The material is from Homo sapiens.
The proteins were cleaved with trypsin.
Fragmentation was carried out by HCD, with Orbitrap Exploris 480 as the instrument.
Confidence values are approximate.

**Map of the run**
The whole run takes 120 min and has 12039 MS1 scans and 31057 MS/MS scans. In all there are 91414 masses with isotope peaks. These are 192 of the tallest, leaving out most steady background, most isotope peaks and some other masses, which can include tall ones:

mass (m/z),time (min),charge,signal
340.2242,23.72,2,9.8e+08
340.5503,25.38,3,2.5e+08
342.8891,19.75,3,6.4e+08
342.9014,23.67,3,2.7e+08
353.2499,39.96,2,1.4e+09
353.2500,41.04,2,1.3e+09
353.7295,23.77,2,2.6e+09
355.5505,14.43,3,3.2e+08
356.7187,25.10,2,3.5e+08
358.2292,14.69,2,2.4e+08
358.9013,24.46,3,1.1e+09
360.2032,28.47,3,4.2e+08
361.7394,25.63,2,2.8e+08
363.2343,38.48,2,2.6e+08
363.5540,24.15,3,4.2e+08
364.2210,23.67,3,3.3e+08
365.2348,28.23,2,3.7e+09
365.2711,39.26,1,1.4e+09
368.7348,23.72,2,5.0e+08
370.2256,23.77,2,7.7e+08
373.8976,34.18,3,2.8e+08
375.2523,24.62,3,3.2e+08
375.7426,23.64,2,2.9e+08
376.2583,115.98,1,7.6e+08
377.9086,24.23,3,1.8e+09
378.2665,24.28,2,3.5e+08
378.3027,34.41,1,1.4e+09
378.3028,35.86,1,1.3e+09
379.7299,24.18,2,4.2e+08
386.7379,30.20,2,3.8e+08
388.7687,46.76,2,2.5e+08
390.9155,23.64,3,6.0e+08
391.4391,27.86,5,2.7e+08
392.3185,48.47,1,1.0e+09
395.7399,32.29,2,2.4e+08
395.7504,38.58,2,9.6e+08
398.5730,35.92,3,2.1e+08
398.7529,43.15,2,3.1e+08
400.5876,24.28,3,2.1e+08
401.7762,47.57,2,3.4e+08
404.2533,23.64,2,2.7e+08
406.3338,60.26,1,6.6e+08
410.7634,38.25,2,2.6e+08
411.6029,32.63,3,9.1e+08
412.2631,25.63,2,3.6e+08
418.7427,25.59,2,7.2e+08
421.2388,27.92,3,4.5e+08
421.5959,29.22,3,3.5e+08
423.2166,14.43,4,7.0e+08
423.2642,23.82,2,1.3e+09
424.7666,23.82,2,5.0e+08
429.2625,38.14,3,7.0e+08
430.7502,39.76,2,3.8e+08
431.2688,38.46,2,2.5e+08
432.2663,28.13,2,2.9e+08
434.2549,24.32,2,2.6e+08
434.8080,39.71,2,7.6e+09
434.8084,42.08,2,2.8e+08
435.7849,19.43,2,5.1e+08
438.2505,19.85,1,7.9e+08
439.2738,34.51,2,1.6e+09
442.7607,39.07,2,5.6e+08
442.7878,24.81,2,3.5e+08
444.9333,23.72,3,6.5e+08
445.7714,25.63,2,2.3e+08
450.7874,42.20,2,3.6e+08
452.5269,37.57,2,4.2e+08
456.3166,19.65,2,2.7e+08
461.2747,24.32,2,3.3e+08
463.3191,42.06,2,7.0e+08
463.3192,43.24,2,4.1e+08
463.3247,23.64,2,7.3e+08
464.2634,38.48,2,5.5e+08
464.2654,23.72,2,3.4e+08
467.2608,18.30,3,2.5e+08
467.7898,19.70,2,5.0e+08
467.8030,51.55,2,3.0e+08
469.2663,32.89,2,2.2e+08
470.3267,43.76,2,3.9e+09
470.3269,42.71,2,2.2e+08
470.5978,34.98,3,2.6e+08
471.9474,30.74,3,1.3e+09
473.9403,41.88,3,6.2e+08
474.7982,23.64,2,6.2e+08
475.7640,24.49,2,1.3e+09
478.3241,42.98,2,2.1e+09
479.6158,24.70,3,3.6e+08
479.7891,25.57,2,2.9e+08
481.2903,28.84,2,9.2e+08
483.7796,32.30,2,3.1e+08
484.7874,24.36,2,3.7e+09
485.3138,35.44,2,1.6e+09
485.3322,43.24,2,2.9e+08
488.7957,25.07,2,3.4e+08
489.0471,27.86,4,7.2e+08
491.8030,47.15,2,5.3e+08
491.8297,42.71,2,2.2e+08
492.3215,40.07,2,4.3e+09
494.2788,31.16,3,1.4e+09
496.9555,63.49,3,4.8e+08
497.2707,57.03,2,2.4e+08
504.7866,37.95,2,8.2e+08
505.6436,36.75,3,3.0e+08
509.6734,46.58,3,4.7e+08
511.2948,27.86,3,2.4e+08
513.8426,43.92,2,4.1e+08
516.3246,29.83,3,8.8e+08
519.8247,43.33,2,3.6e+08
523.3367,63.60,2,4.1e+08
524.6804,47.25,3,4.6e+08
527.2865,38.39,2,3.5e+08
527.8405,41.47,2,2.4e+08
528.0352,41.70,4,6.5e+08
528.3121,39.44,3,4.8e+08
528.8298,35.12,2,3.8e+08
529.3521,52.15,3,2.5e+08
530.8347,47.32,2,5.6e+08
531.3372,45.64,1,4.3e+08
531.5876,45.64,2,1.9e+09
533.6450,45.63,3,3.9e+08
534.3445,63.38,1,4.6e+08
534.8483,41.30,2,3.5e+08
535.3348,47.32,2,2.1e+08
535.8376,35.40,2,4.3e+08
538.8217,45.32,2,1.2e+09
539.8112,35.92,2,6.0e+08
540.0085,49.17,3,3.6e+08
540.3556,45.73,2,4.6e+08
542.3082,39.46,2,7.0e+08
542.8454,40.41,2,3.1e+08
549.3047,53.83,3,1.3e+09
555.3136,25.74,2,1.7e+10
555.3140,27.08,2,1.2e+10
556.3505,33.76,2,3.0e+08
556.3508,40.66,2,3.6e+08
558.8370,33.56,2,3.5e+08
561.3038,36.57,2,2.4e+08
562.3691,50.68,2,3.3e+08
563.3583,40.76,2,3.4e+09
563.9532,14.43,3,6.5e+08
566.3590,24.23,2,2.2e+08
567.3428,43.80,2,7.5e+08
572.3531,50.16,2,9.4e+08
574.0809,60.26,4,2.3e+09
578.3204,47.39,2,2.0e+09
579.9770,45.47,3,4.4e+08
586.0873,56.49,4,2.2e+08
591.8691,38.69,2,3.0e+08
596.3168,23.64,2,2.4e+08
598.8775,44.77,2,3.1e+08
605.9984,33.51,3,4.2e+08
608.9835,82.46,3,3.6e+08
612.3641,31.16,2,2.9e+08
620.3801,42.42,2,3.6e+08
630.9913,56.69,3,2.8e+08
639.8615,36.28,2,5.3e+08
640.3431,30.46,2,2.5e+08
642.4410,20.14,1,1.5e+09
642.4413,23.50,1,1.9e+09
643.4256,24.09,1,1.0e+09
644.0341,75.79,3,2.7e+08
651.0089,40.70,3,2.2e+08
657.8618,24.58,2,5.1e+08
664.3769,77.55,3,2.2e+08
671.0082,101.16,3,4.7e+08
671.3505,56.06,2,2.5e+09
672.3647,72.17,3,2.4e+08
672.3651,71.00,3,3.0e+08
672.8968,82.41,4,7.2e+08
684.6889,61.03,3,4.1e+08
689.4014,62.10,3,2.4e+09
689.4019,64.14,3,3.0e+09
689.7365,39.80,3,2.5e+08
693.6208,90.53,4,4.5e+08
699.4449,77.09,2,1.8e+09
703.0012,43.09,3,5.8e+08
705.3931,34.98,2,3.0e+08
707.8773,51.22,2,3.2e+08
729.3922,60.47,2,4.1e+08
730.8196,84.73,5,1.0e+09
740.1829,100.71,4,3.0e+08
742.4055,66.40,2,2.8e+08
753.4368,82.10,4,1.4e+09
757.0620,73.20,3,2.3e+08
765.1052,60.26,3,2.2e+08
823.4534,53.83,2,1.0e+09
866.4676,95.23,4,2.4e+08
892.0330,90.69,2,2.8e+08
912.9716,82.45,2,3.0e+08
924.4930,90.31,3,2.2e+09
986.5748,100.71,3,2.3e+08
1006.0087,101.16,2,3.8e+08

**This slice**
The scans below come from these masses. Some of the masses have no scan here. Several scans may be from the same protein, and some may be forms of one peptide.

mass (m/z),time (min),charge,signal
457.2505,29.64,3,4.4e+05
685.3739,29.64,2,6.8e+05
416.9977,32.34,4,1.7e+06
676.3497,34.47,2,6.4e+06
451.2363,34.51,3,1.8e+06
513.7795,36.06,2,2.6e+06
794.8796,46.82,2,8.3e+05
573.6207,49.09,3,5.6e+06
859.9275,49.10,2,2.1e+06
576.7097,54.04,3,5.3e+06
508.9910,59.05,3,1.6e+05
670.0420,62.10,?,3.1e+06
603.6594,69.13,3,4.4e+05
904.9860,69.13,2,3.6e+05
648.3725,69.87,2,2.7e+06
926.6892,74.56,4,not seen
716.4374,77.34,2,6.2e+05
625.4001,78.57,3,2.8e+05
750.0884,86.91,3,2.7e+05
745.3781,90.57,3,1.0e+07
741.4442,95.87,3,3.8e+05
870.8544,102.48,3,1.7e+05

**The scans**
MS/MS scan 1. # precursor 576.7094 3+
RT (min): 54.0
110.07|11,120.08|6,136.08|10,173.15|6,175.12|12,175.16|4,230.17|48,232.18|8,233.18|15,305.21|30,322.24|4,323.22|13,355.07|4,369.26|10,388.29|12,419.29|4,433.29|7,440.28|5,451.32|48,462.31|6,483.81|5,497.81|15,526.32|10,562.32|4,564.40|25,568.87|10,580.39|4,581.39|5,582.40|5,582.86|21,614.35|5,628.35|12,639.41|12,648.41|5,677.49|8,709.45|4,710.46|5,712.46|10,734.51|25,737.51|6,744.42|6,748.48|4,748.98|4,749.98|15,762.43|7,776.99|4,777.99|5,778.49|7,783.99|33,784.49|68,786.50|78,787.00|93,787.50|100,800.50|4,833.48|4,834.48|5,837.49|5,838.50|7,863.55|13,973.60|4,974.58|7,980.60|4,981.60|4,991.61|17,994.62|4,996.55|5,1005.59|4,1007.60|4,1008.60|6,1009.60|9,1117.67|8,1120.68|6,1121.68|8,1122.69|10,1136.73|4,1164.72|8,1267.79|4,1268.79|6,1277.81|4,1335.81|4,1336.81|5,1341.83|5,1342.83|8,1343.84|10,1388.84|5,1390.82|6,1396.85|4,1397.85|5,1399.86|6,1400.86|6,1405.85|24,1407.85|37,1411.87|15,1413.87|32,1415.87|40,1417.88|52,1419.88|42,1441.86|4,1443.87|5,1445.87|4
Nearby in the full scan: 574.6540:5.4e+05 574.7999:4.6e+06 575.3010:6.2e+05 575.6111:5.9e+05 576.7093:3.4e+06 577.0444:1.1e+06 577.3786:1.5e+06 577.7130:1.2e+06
Peptide: (+304.21)-K(+304.21)QEGLLK(+304.21)
ID confidence: secure, 99%
From: Programmed cell death 6-interacting protein (PDCD6IP, Q8WUM4)
Interpreted peaks: {"y1": 451.32, "tag ion": 305.21, "y2": 564.40, "y4": 734.51, "b5²⁺": 582.86, "y6": 991.61, "b3²⁺": 497.81, "y5": 863.55, "b6²⁺": 639.41, "b1²⁺": 369.26, "b4²⁺": 526.32, "b5": 1164.72, "y3": 677.49, "b2²⁺": 433.29, "y6-NH3": 974.58, "b1": 737.51, "b6": 1277.81, "b3": 994.62, "y6-H2O": 973.60, "a5": 1136.73}

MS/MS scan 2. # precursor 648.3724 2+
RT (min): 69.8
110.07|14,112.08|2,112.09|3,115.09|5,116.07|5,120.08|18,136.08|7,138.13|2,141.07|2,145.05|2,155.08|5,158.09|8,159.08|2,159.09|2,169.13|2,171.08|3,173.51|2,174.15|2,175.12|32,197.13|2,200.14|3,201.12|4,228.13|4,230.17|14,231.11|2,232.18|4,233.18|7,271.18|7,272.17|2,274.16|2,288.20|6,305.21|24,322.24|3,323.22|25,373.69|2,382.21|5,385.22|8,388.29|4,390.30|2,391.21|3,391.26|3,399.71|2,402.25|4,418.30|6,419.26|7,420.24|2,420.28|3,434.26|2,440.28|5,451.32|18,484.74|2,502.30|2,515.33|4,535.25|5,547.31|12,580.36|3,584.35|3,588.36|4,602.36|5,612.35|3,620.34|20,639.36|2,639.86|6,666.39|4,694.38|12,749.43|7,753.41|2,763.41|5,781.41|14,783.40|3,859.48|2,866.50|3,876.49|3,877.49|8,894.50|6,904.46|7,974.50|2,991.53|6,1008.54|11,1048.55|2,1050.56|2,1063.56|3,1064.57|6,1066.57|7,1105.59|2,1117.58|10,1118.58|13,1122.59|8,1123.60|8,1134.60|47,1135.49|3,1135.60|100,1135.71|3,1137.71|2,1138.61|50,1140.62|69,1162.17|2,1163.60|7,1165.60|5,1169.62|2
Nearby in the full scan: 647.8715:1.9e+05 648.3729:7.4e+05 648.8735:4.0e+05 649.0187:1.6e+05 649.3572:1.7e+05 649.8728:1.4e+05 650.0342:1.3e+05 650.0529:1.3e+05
Peptide: (+304.21)-NQFSLNLR
ID confidence: secure, 99%
From: Immunoglobulin delta heavy chain (P0DOX3)
Interpreted peaks: {"y1": 175.12, "tag ion": 305.21, "imm. F": 120.08, "b4": 781.41, "b2": 547.31, "b3": 694.38, "b6": 1008.54, "y3-NH3": 385.22, "y7": 877.49, "y1-NH3": 158.09, "b1": 419.26, "y6": 749.43, "y2-NH3": 271.18, "y2": 288.20, "p-NH3²⁺": 639.86, "b5": 894.50, "y5": 602.36, "b4-H2O": 763.41, "y3": 402.25, "a3": 666.39, "y4": 515.33, "y5-H2O": 584.35, "b5-H2O": 876.49, "imm. R-NH3": 112.09, "a1": 391.26, "a5": 866.50, "p-H2O²⁺": 639.36, "y7-H2O": 859.48}

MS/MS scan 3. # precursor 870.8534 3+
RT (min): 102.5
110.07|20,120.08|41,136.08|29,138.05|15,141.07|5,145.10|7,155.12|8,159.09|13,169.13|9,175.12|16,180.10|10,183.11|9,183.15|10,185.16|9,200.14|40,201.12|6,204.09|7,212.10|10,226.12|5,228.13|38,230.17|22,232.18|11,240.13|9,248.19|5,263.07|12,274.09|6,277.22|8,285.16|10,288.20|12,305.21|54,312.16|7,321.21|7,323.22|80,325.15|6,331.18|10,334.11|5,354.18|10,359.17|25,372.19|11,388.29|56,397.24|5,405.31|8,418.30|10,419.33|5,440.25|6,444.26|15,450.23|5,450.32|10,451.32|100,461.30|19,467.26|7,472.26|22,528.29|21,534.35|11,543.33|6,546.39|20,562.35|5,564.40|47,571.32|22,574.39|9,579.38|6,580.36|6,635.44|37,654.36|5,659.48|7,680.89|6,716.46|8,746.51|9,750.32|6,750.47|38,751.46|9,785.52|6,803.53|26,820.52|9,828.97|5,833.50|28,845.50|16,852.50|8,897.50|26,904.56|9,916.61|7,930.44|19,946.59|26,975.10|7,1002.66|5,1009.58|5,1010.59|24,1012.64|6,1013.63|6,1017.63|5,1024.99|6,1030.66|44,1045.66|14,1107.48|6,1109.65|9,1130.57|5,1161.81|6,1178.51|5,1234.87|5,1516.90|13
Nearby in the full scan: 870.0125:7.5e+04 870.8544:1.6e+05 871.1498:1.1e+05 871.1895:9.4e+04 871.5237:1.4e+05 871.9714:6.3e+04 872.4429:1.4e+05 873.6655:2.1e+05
Peptide: NLGSLLK(+304.21)PGGFLVIM(+15.99)DALK(+304.21)
ID confidence: secure, 99%
From: Nicotinamide N-methyltransferase (NNMT, P40261)
Interpreted peaks: {"y1": 451.32, "tag ion": 305.21, "y2": 564.40, "b7": 1030.66, "imm. F": 120.08, "a2": 200.14, "y4": 750.47, "b2": 228.13, "y3": 635.44, "y5-CH4SO": 833.50, "y6-CH4SO": 946.59, "y5": 897.50, "internal PGGF": 359.17, "y6": 1010.59, "internal PGGFL": 472.26, "internal PGGFLV": 571.32, "y2-H2O": 546.39, "y7-CH4SO": 1045.66, "y12-CH4SO": 1516.90, "b4": 372.19, "b4-H2O": 354.18, "internal PGG": 212.10, "b3": 285.16, "b12²⁺": 751.46, "internal SLLK(+304.21)": 746.51, "y7": 1109.65, "b5-H2O": 467.26, "internal LLK(+304.21)": 659.48, "y5-H2O²⁺": 440.25, "b7-NH3": 1013.63, "b7-H2O": 1012.64, "internal M(+15.99)DA": 334.11, "a7": 1002.66}

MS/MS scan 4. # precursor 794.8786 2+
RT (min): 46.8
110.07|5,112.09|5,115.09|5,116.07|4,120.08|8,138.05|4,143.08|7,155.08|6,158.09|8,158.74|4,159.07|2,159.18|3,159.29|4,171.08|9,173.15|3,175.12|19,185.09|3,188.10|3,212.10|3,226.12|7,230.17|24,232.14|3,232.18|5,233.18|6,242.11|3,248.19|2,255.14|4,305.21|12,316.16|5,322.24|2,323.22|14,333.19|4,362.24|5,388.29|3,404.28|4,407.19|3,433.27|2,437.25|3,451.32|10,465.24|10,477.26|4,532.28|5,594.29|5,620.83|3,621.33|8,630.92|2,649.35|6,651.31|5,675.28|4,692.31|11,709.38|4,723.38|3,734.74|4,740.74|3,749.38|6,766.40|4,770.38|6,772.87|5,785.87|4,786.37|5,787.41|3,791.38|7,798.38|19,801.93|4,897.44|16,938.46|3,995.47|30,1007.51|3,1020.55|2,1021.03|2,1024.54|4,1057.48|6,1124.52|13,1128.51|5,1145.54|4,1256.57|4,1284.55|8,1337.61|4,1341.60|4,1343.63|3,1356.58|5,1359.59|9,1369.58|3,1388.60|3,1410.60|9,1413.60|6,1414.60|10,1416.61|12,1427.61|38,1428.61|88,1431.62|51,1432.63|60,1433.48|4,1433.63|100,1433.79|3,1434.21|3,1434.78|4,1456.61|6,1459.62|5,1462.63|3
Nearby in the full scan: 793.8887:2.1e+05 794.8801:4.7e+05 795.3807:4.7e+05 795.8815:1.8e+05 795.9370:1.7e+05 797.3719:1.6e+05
Peptide: (+304.21)-C(+57.02)EGFVC(+57.02)AQTGR
ID confidence: secure, 99%
From: Complement component C8 beta chain (C8B, P07358)
Interpreted peaks: {"y9": 995.47, "y1": 175.12, "b4": 798.38, "b5": 897.44, "y10": 1124.52, "tag ion": 305.21, "y6": 692.31, "b1": 465.24, "imm. F": 120.08, "y1-NH3": 158.09, "y7": 791.38, "b6": 1057.48, "a4": 770.38, "b3": 651.31, "p-NH3²⁺": 786.37, "b2": 594.29, "imm. R-NH3": 112.09, "y3-NH3": 316.16, "b7": 1128.51, "y5": 532.28, "y3": 333.19, "y6-NH3": 675.28, "p-H2O²⁺": 785.87, "b8": 1256.57, "y2": 232.14, "a1": 437.25, "y8": 938.46}

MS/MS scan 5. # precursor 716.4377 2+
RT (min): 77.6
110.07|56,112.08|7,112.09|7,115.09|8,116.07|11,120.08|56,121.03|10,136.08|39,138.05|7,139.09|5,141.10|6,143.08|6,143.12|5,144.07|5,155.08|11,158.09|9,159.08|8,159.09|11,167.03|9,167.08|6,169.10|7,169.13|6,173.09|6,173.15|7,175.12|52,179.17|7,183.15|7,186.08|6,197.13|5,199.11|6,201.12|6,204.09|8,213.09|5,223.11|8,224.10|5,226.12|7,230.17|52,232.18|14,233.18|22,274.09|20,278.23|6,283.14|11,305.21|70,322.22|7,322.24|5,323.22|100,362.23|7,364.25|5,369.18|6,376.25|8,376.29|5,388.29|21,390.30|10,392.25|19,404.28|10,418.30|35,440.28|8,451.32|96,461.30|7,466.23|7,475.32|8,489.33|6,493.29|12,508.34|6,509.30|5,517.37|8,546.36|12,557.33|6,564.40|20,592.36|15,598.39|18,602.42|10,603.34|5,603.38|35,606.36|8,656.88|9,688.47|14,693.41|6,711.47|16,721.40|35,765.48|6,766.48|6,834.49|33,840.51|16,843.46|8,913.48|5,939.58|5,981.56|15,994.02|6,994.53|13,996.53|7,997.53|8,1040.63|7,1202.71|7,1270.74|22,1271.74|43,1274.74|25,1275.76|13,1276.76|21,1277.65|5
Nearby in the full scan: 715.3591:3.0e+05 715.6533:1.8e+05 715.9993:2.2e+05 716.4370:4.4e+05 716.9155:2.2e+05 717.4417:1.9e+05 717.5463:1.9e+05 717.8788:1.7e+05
Peptide: (+304.21)-STVELFK(+304.21)
ID confidence: probable, 85%
Other candidates: (+304.21)-STVEIFK(+304.21) - outside chance, 15%
From: Serum paraoxonase/arylesterase 1 (PON1, P27169) (or a close relative)
Interpreted peaks, assuming the first: {"y1": 451.32, "tag ion": 305.21, "imm. F": 120.08, "b4": 721.40, "b5": 834.49, "b1": 392.25, "y2": 598.39, "y3": 711.47, "y4": 840.51, "b3": 592.36, "b6": 981.56, "b2": 493.29, "y6": 1040.63, "a4": 693.41, "a1": 364.25, "y5": 939.58}

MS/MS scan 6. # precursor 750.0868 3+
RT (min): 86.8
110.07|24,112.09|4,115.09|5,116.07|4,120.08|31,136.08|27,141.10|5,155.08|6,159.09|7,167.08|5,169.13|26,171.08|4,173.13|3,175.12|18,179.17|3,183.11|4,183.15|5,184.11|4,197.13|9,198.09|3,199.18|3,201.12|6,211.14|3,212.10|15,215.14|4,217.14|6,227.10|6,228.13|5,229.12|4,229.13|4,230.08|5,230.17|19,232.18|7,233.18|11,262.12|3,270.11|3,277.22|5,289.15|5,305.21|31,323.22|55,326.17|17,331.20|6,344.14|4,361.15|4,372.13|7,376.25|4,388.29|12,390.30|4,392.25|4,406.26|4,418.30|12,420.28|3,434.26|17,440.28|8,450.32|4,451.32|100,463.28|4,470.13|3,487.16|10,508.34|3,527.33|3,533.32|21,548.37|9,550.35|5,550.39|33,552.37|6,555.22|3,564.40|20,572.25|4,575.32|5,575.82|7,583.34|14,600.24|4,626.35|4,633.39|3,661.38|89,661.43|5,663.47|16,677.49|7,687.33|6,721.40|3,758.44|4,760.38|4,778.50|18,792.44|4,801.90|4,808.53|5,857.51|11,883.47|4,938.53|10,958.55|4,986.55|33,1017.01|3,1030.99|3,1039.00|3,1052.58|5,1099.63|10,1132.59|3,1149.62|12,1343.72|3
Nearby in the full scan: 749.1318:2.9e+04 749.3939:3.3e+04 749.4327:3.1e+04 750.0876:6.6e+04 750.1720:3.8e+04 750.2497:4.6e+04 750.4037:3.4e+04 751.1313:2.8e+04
Peptide: (+304.21)-EVQPVELPNC(+57.02)N(+0.98)LVK(+304.21)
ID confidence: secure, 99%
From: Serum paraoxonase/arylesterase 1 (PON1, P27169)
Interpreted peaks: {"y1": 451.32, "b3": 661.38, "y2": 550.39, "b6": 986.55, "tag ion": 305.21, "b2": 533.32, "y4": 778.50, "internal PVE": 326.17, "b1": 434.26, "y3": 663.47, "y7": 1149.62, "b5": 857.51, "internal PNC(+57.02)N(+0.98)": 487.16, "y5": 938.53, "b7": 1099.63, "internal PNC(+57.02)": 372.13, "y7²⁺": 575.32, "y6": 1052.58, "b4": 758.44, "a6": 958.55, "a1": 406.26, "internal PNC(+57.02)N(+0.98)L": 600.24, "y7-NH3": 1132.59, "a3": 633.39}

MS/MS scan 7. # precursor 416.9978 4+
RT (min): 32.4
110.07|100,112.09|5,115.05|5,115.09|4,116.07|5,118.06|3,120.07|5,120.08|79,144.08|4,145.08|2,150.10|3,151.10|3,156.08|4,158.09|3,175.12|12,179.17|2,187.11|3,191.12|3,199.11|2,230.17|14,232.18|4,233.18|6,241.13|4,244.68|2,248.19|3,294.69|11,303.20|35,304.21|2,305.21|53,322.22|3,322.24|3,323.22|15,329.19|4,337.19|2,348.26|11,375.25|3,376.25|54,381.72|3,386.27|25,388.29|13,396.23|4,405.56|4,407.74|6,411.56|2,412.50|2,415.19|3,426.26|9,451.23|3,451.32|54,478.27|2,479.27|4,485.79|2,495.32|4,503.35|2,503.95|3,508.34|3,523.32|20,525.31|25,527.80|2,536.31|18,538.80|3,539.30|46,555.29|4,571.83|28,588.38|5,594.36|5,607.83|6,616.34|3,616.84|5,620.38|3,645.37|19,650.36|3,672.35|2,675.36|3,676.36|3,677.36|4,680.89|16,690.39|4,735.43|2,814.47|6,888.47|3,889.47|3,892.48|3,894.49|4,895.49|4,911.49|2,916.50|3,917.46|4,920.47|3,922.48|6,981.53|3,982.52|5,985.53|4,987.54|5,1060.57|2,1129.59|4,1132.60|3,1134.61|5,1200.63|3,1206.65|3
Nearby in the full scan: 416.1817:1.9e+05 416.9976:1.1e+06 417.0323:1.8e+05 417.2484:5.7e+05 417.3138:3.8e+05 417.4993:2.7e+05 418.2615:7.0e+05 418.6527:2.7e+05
Peptide: (+304.21)-AFATRPEHK(+304.21)
ID confidence: secure, 99%
From: Caspase-4 (CASP4, P49662)
Interpreted peaks: {"imm. H": 110.07, "imm. F": 120.08, "y1": 451.32, "b1": 376.25, "tag ion": 305.21, "b7²⁺": 539.30, "y7²⁺": 571.83, "b2": 523.32, "y8²⁺": 645.37, "y6²⁺": 536.31, "a1": 348.26, "y2²⁺": 294.69, "b5²⁺": 426.26, "y4": 814.47, "y4²⁺": 407.74, "b8²⁺": 607.83, "y2": 588.38, "imm. R-NH3": 112.09, "b3": 594.36, "a2": 495.32, "b8³⁺": 405.56, "internal ATR": 329.19, "y5²⁺": 485.79, "p-H2O⁴⁺": 412.50, "y6-NH3²⁺": 527.80, "b7-NH3": 1060.57}

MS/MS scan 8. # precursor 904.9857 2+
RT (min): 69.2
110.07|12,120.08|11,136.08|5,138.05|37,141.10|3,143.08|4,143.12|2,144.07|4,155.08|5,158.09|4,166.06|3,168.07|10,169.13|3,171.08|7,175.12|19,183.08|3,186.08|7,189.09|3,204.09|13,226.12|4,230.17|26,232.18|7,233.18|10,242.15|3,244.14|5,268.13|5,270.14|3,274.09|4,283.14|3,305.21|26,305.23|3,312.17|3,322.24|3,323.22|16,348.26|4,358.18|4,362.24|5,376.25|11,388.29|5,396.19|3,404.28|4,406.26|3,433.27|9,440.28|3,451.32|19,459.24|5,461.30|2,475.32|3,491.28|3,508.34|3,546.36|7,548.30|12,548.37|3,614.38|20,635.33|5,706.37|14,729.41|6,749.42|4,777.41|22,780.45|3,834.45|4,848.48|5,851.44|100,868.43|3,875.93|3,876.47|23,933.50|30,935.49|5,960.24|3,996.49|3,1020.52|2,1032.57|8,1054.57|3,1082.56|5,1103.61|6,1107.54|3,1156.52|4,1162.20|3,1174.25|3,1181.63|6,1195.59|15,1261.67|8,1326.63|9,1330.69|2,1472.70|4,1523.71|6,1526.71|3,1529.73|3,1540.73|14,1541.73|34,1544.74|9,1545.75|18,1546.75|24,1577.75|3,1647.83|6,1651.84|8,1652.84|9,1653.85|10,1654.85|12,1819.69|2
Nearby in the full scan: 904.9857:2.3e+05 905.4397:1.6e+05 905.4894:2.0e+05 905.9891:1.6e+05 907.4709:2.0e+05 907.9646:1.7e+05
Peptide: (+304.21)-QDSAAVGFDYK(+304.21)
ID confidence: secure, 99%
From: Src substrate cortactin (CTTN, Q14247)
Interpreted peaks: {"b7": 933.50, "tag ion": 305.21, "b6": 876.47, "b5": 777.41, "y2": 614.38, "y1": 451.32, "b9": 1195.59, "b4": 706.37, "b2": 548.30, "imm. F": 120.08, "b1": 433.27, "y6": 1032.57, "y9": 1261.67, "y3": 729.41, "y7": 1103.61, "imm. Y": 136.08, "b3": 635.33, "a6": 848.48, "internal AAV": 242.15}

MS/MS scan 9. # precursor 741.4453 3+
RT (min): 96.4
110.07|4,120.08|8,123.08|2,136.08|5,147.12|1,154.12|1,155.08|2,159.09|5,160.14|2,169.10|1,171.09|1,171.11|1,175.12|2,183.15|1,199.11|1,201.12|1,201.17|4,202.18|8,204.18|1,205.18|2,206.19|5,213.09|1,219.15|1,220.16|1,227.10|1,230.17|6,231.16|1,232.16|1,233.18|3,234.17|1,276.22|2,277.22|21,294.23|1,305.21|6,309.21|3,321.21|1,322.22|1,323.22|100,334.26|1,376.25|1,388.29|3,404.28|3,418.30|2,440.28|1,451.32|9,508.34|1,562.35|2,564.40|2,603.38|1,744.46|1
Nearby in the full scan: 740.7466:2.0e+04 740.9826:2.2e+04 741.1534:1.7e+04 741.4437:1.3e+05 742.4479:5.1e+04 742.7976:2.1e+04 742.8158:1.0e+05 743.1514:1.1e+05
Peptide: no reliable match

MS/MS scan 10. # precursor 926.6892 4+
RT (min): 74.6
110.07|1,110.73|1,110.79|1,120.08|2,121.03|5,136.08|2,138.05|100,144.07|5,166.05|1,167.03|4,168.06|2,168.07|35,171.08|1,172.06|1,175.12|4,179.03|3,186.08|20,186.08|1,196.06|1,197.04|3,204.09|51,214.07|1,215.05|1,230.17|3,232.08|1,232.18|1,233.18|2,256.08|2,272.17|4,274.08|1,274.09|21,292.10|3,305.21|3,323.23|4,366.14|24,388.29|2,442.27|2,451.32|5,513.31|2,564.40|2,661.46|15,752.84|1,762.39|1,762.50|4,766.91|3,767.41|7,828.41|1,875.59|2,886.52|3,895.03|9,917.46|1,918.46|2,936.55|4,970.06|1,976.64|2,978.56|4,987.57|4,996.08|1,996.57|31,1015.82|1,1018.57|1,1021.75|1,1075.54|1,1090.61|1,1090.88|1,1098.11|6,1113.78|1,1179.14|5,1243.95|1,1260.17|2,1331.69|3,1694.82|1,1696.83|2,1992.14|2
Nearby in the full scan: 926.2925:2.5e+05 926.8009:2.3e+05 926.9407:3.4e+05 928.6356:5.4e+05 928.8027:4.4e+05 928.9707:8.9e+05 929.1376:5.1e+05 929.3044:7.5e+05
Peptide: (+304.21)-HAN(+1913.68)WTLTPLK(+304.21) selected as M+1
ID confidence: probable, 90%
From: Serum paraoxonase/arylesterase 1 (PON1, P27169)
Interpreted peaks: {"ox HexNAc fragment": 138.05, "ox HexNAc": 204.09, "ox HexNAc-2H2O": 168.07, "Y1²⁺": 996.57, "ox HexHexNAc": 366.14, "ox NeuAc-H2O": 274.09, "ox HexNAc-H2O": 186.08, "y3": 661.46, "Y0²⁺": 895.03, "Y2²⁺": 1098.11, "y1": 451.32, "ox HexNAc fragment": 144.07, "Y3²⁺": 1179.14, "y4": 762.50, "ox NeuAc": 292.10, "tag ion": 305.21, "Y4²⁺": 1260.17, "b1": 442.27, "y6": 976.64, "y5": 875.59, "b2": 513.31, "Y1": 1992.14, "y2": 564.40, "imm. H": 110.07}

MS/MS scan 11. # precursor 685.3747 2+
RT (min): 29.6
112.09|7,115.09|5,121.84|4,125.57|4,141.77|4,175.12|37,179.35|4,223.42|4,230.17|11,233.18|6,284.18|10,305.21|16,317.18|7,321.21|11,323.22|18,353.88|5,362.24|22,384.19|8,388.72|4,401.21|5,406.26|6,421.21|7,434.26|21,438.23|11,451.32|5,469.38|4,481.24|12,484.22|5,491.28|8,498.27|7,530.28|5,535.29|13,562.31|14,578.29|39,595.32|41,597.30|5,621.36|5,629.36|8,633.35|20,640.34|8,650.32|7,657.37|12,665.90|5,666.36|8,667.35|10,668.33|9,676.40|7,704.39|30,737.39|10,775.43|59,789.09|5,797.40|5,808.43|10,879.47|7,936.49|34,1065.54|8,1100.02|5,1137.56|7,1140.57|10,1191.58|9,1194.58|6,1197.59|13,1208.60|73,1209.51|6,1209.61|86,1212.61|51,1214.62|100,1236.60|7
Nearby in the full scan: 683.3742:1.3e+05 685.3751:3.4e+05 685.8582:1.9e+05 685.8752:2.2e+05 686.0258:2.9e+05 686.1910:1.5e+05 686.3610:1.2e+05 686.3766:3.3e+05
Peptide: (+304.21)-EGAAAAPPPER
ID confidence: secure, 99%
From: Endoplasmic reticulum metallopeptidase 1 (ERMP1, Q7Z2K6)
Interpreted peaks: {"b6": 775.43, "y5": 595.32, "y5-NH3": 578.29, "y1": 175.12, "y10": 936.49, "b5": 704.39, "b1": 434.26, "b4": 633.35, "tag ion": 305.21, "b3": 562.31, "y4-NH3": 481.24, "y7": 737.39, "y8": 808.43, "y3-NH3": 384.19, "y6": 666.36, "b2": 491.28, "y9": 879.47, "internal PPPE": 421.21, "a5": 676.40, "y4": 498.27, "imm. R-NH3": 112.09, "a1": 406.26, "y3": 401.21}

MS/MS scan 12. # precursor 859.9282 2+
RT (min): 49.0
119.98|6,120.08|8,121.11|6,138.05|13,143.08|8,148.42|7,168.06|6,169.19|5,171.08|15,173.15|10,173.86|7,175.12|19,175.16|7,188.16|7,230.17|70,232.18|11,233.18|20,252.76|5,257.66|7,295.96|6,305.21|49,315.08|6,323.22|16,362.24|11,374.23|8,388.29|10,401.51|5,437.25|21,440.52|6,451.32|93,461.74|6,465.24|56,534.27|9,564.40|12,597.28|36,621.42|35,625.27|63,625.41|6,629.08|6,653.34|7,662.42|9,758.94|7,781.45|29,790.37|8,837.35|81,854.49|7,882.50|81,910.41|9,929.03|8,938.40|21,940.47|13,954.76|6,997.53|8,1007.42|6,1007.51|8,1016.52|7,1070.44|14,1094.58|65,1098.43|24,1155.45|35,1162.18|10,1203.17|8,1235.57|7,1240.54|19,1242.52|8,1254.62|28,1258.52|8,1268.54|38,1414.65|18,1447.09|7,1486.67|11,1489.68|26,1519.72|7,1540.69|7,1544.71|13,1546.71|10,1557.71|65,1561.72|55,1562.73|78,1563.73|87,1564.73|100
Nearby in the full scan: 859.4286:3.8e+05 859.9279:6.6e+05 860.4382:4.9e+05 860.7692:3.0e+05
Peptide: (+304.21)-C(+57.02)C(+57.02)PDTC(+57.02)GIK(+304.21)
ID confidence: secure, 99%
From: Antileukoproteinase (SLPI, P03973)
Interpreted peaks: {"y1": 451.32, "b4": 837.35, "y5": 882.50, "y7": 1094.58, "b2": 625.27, "b1": 465.24, "tag ion": 305.21, "b8": 1268.54, "a2": 597.28, "y3": 621.42, "b7": 1155.45, "y4": 781.45, "y8": 1254.62, "b6": 1098.43, "b5": 938.40, "a1": 437.25, "a8": 1240.54, "a6": 1070.44, "y2": 564.40, "a5": 910.41, "y6": 997.53}

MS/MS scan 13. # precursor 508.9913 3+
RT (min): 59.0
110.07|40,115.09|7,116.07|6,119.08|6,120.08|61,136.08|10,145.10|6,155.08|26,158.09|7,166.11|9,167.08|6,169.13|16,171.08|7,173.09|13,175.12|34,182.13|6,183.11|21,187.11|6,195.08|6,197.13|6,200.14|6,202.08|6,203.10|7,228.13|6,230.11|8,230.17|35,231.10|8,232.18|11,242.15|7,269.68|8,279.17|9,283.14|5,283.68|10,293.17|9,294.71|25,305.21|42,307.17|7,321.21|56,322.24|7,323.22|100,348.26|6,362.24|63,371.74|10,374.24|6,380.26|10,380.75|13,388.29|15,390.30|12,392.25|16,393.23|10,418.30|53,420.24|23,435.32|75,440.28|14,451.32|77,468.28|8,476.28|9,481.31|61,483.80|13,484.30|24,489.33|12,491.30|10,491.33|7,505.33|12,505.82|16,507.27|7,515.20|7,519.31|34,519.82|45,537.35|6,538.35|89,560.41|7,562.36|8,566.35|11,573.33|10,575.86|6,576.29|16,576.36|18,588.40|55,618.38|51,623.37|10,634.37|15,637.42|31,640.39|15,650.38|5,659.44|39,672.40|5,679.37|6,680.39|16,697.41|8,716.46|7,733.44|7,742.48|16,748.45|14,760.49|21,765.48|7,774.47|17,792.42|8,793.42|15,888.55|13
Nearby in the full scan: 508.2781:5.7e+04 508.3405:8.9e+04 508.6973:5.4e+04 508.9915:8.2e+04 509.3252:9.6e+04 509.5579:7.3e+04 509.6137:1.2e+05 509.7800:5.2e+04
Peptide: (+304.21)-AAVLTQVSK(+304.21)
ID confidence: probable, 95%
From: Tudor domain-containing protein 15 (TDRD15, B5MCY1)
Interpreted peaks: {"y2": 538.35, "y1": 451.32, "tag ion": 305.21, "b4": 659.44, "y3": 637.42, "b5": 760.49, "b5-H2O": 742.48, "y4-NH3": 748.45, "b6": 888.55, "y2²⁺": 269.68, "y4": 765.48, "a1": 348.26, "y4-H2O²⁺": 374.24}

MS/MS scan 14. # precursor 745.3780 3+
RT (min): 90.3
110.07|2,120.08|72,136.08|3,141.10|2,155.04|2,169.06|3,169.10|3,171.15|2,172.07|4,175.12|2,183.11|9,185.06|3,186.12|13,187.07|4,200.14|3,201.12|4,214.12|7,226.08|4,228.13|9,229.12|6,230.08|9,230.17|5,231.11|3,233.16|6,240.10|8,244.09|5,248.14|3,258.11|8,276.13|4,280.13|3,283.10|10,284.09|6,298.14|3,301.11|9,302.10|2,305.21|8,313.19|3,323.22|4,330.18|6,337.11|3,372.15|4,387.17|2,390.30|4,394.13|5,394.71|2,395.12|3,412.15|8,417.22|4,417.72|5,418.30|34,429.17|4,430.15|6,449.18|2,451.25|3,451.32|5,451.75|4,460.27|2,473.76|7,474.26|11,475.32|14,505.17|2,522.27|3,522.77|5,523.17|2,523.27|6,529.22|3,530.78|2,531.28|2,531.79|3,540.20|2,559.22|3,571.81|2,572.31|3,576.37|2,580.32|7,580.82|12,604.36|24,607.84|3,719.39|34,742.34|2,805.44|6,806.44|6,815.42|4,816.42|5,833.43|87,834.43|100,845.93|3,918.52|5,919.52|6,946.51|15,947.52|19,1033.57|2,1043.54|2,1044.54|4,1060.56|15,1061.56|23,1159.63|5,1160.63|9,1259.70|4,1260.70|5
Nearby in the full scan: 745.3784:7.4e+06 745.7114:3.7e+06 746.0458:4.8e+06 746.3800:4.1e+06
Peptide: unassigned

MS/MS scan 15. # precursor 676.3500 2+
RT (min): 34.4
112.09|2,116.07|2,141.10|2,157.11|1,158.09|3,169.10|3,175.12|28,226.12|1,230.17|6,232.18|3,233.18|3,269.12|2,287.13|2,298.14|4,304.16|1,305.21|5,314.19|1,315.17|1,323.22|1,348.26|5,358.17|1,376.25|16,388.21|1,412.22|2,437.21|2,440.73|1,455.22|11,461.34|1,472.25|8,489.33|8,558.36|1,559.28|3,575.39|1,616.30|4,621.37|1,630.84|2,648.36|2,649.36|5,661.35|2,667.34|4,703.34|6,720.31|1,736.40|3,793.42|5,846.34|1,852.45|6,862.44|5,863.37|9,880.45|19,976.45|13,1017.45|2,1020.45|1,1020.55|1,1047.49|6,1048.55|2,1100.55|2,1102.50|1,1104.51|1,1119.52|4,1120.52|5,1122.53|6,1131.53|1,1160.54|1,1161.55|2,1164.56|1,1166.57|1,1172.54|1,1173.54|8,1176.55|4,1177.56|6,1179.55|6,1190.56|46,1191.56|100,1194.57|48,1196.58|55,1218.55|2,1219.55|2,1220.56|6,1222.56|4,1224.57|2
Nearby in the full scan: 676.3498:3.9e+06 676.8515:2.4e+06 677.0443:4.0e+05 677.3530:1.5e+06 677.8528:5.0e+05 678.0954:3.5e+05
Peptide: (+304.21)-ALC(+57.02)SGSPAER
ID confidence: secure, 99%
From: Thymidine phosphorylase (TYMP, P19971)
Interpreted peaks: {"y1": 175.12, "b6": 880.45, "b1": 376.25, "y9": 976.45, "y4-NH3": 455.22, "y8": 863.37, "y4": 472.25, "b2": 489.33, "y7": 703.34, "a6": 852.45, "b6-H2O": 862.44, "b5": 793.42, "b3": 649.36, "tag ion": 305.21, "a1": 348.26, "y6": 616.30, "internal PAE": 298.14, "p-H2O²⁺": 667.34, "y1-NH3": 158.09, "b4": 736.40, "y5": 559.28, "y2-NH3": 287.13, "imm. R-NH3": 112.09, "y3-NH3": 358.17, "a3": 621.37, "a2": 461.34, "y8-NH3": 846.34, "y2": 304.16, "y1-H2O": 157.11}

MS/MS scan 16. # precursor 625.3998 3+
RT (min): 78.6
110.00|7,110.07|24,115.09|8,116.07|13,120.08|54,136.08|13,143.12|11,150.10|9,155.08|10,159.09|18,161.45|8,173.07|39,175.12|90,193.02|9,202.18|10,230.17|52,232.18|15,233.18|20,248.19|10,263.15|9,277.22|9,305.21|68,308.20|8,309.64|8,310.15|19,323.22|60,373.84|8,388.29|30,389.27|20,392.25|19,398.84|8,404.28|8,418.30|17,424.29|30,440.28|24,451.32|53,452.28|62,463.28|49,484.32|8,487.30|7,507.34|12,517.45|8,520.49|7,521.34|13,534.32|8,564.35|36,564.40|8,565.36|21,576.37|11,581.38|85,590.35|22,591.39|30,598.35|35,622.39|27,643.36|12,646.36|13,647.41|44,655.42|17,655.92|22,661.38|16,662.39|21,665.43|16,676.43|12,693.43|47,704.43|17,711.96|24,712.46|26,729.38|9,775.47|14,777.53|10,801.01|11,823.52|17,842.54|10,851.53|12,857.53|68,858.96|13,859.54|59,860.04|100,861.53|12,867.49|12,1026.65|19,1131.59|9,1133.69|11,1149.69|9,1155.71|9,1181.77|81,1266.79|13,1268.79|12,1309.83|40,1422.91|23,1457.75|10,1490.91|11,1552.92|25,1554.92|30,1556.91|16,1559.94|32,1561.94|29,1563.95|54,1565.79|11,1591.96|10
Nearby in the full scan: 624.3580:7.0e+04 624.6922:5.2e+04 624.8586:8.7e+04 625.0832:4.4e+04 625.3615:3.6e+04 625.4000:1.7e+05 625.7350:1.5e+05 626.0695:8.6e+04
Peptide: (+304.21)-FLGAPAK(+304.21)PPLVR
ID confidence: secure, 99%
From: Signal transducer and activator of transcription 6 (STAT6, P42226)
Interpreted peaks: {"y1": 175.12, "y5": 581.38, "y8": 1181.77, "tag ion": 305.21, "b1": 452.28, "imm. F": 120.08, "b4": 693.43, "b7²⁺": 647.41, "y10": 1309.83, "y5-NH3": 564.35, "y8²⁺": 591.39, "a1": 424.29, "b3": 622.39, "y11²⁺ isotope": 712.46, "y11²⁺": 711.96, "y11": 1422.91, "y10²⁺ isotope": 655.92, "b2": 565.36, "y10²⁺": 655.42, "a4": 665.43, "y6²⁺": 507.34, "b10²⁺": 801.01, "y4": 484.32, "internal PPL": 308.20}

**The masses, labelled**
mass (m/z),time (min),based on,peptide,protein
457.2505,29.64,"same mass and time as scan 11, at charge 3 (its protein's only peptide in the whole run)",(+304.21)-EGAAAAPPPER,ERMP1 (rests on one peptide)
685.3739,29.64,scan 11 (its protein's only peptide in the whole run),(+304.21)-EGAAAAPPPER,ERMP1 (rests on one peptide)
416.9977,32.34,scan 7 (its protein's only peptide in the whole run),(+304.21)-AFATRPEHK(+304.21),CASP4 (rests on one peptide)
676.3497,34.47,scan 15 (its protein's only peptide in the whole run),(+304.21)-ALC(+57.02)SGSPAER,TYMP (rests on one peptide)
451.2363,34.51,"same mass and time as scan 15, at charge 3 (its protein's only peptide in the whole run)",(+304.21)-ALC(+57.02)SGSPAER,TYMP (rests on one peptide)
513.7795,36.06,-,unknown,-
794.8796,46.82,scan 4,(+304.21)-C(+57.02)EGFVC(+57.02)AQTGR,C8B
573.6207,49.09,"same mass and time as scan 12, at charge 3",(+304.21)-C(+57.02)C(+57.02)PDTC(+57.02)GIK(+304.21),SLPI
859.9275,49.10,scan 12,(+304.21)-C(+57.02)C(+57.02)PDTC(+57.02)GIK(+304.21),SLPI
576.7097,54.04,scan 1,(+304.21)-K(+304.21)QEGLLK(+304.21),PDCD6IP
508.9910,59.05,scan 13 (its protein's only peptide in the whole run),(+304.21)-AAVLTQVSK(+304.21),TDRD15 (rests on one peptide)
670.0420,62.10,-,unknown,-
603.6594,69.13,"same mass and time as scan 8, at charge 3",(+304.21)-QDSAAVGFDYK(+304.21),CTTN
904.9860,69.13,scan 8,(+304.21)-QDSAAVGFDYK(+304.21),CTTN
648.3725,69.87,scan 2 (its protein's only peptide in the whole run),(+304.21)-NQFSLNLR,Immunoglobulin delta heavy chain (P0DOX3) (rests on one peptide)
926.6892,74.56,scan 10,(+304.21)-HAN(+1913.68)WTLTPLK(+304.21) selected as M+1,PON1
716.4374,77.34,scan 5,(+304.21)-STVELFK(+304.21),PON1 (or a close relative)
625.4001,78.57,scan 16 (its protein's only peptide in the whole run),(+304.21)-FLGAPAK(+304.21)PPLVR,STAT6 (rests on one peptide)
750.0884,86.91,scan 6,(+304.21)-EVQPVELPNC(+57.02)N(+0.98)LVK(+304.21),PON1
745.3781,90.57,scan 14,unknown,-
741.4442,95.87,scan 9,unknown,-
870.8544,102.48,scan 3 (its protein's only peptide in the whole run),NLGSLLK(+304.21)PGGFLVIM(+15.99)DALK(+304.21),NNMT (rests on one peptide)

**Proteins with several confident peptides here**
- Scans 5, 6 and 10: 3 peptides of Serum paraoxonase/arylesterase 1 (PON1, P27169). These scans cover residues 33-46, 139-145 and 251-260 of its 355 residues. 1 of the peptides could also come from a close relative.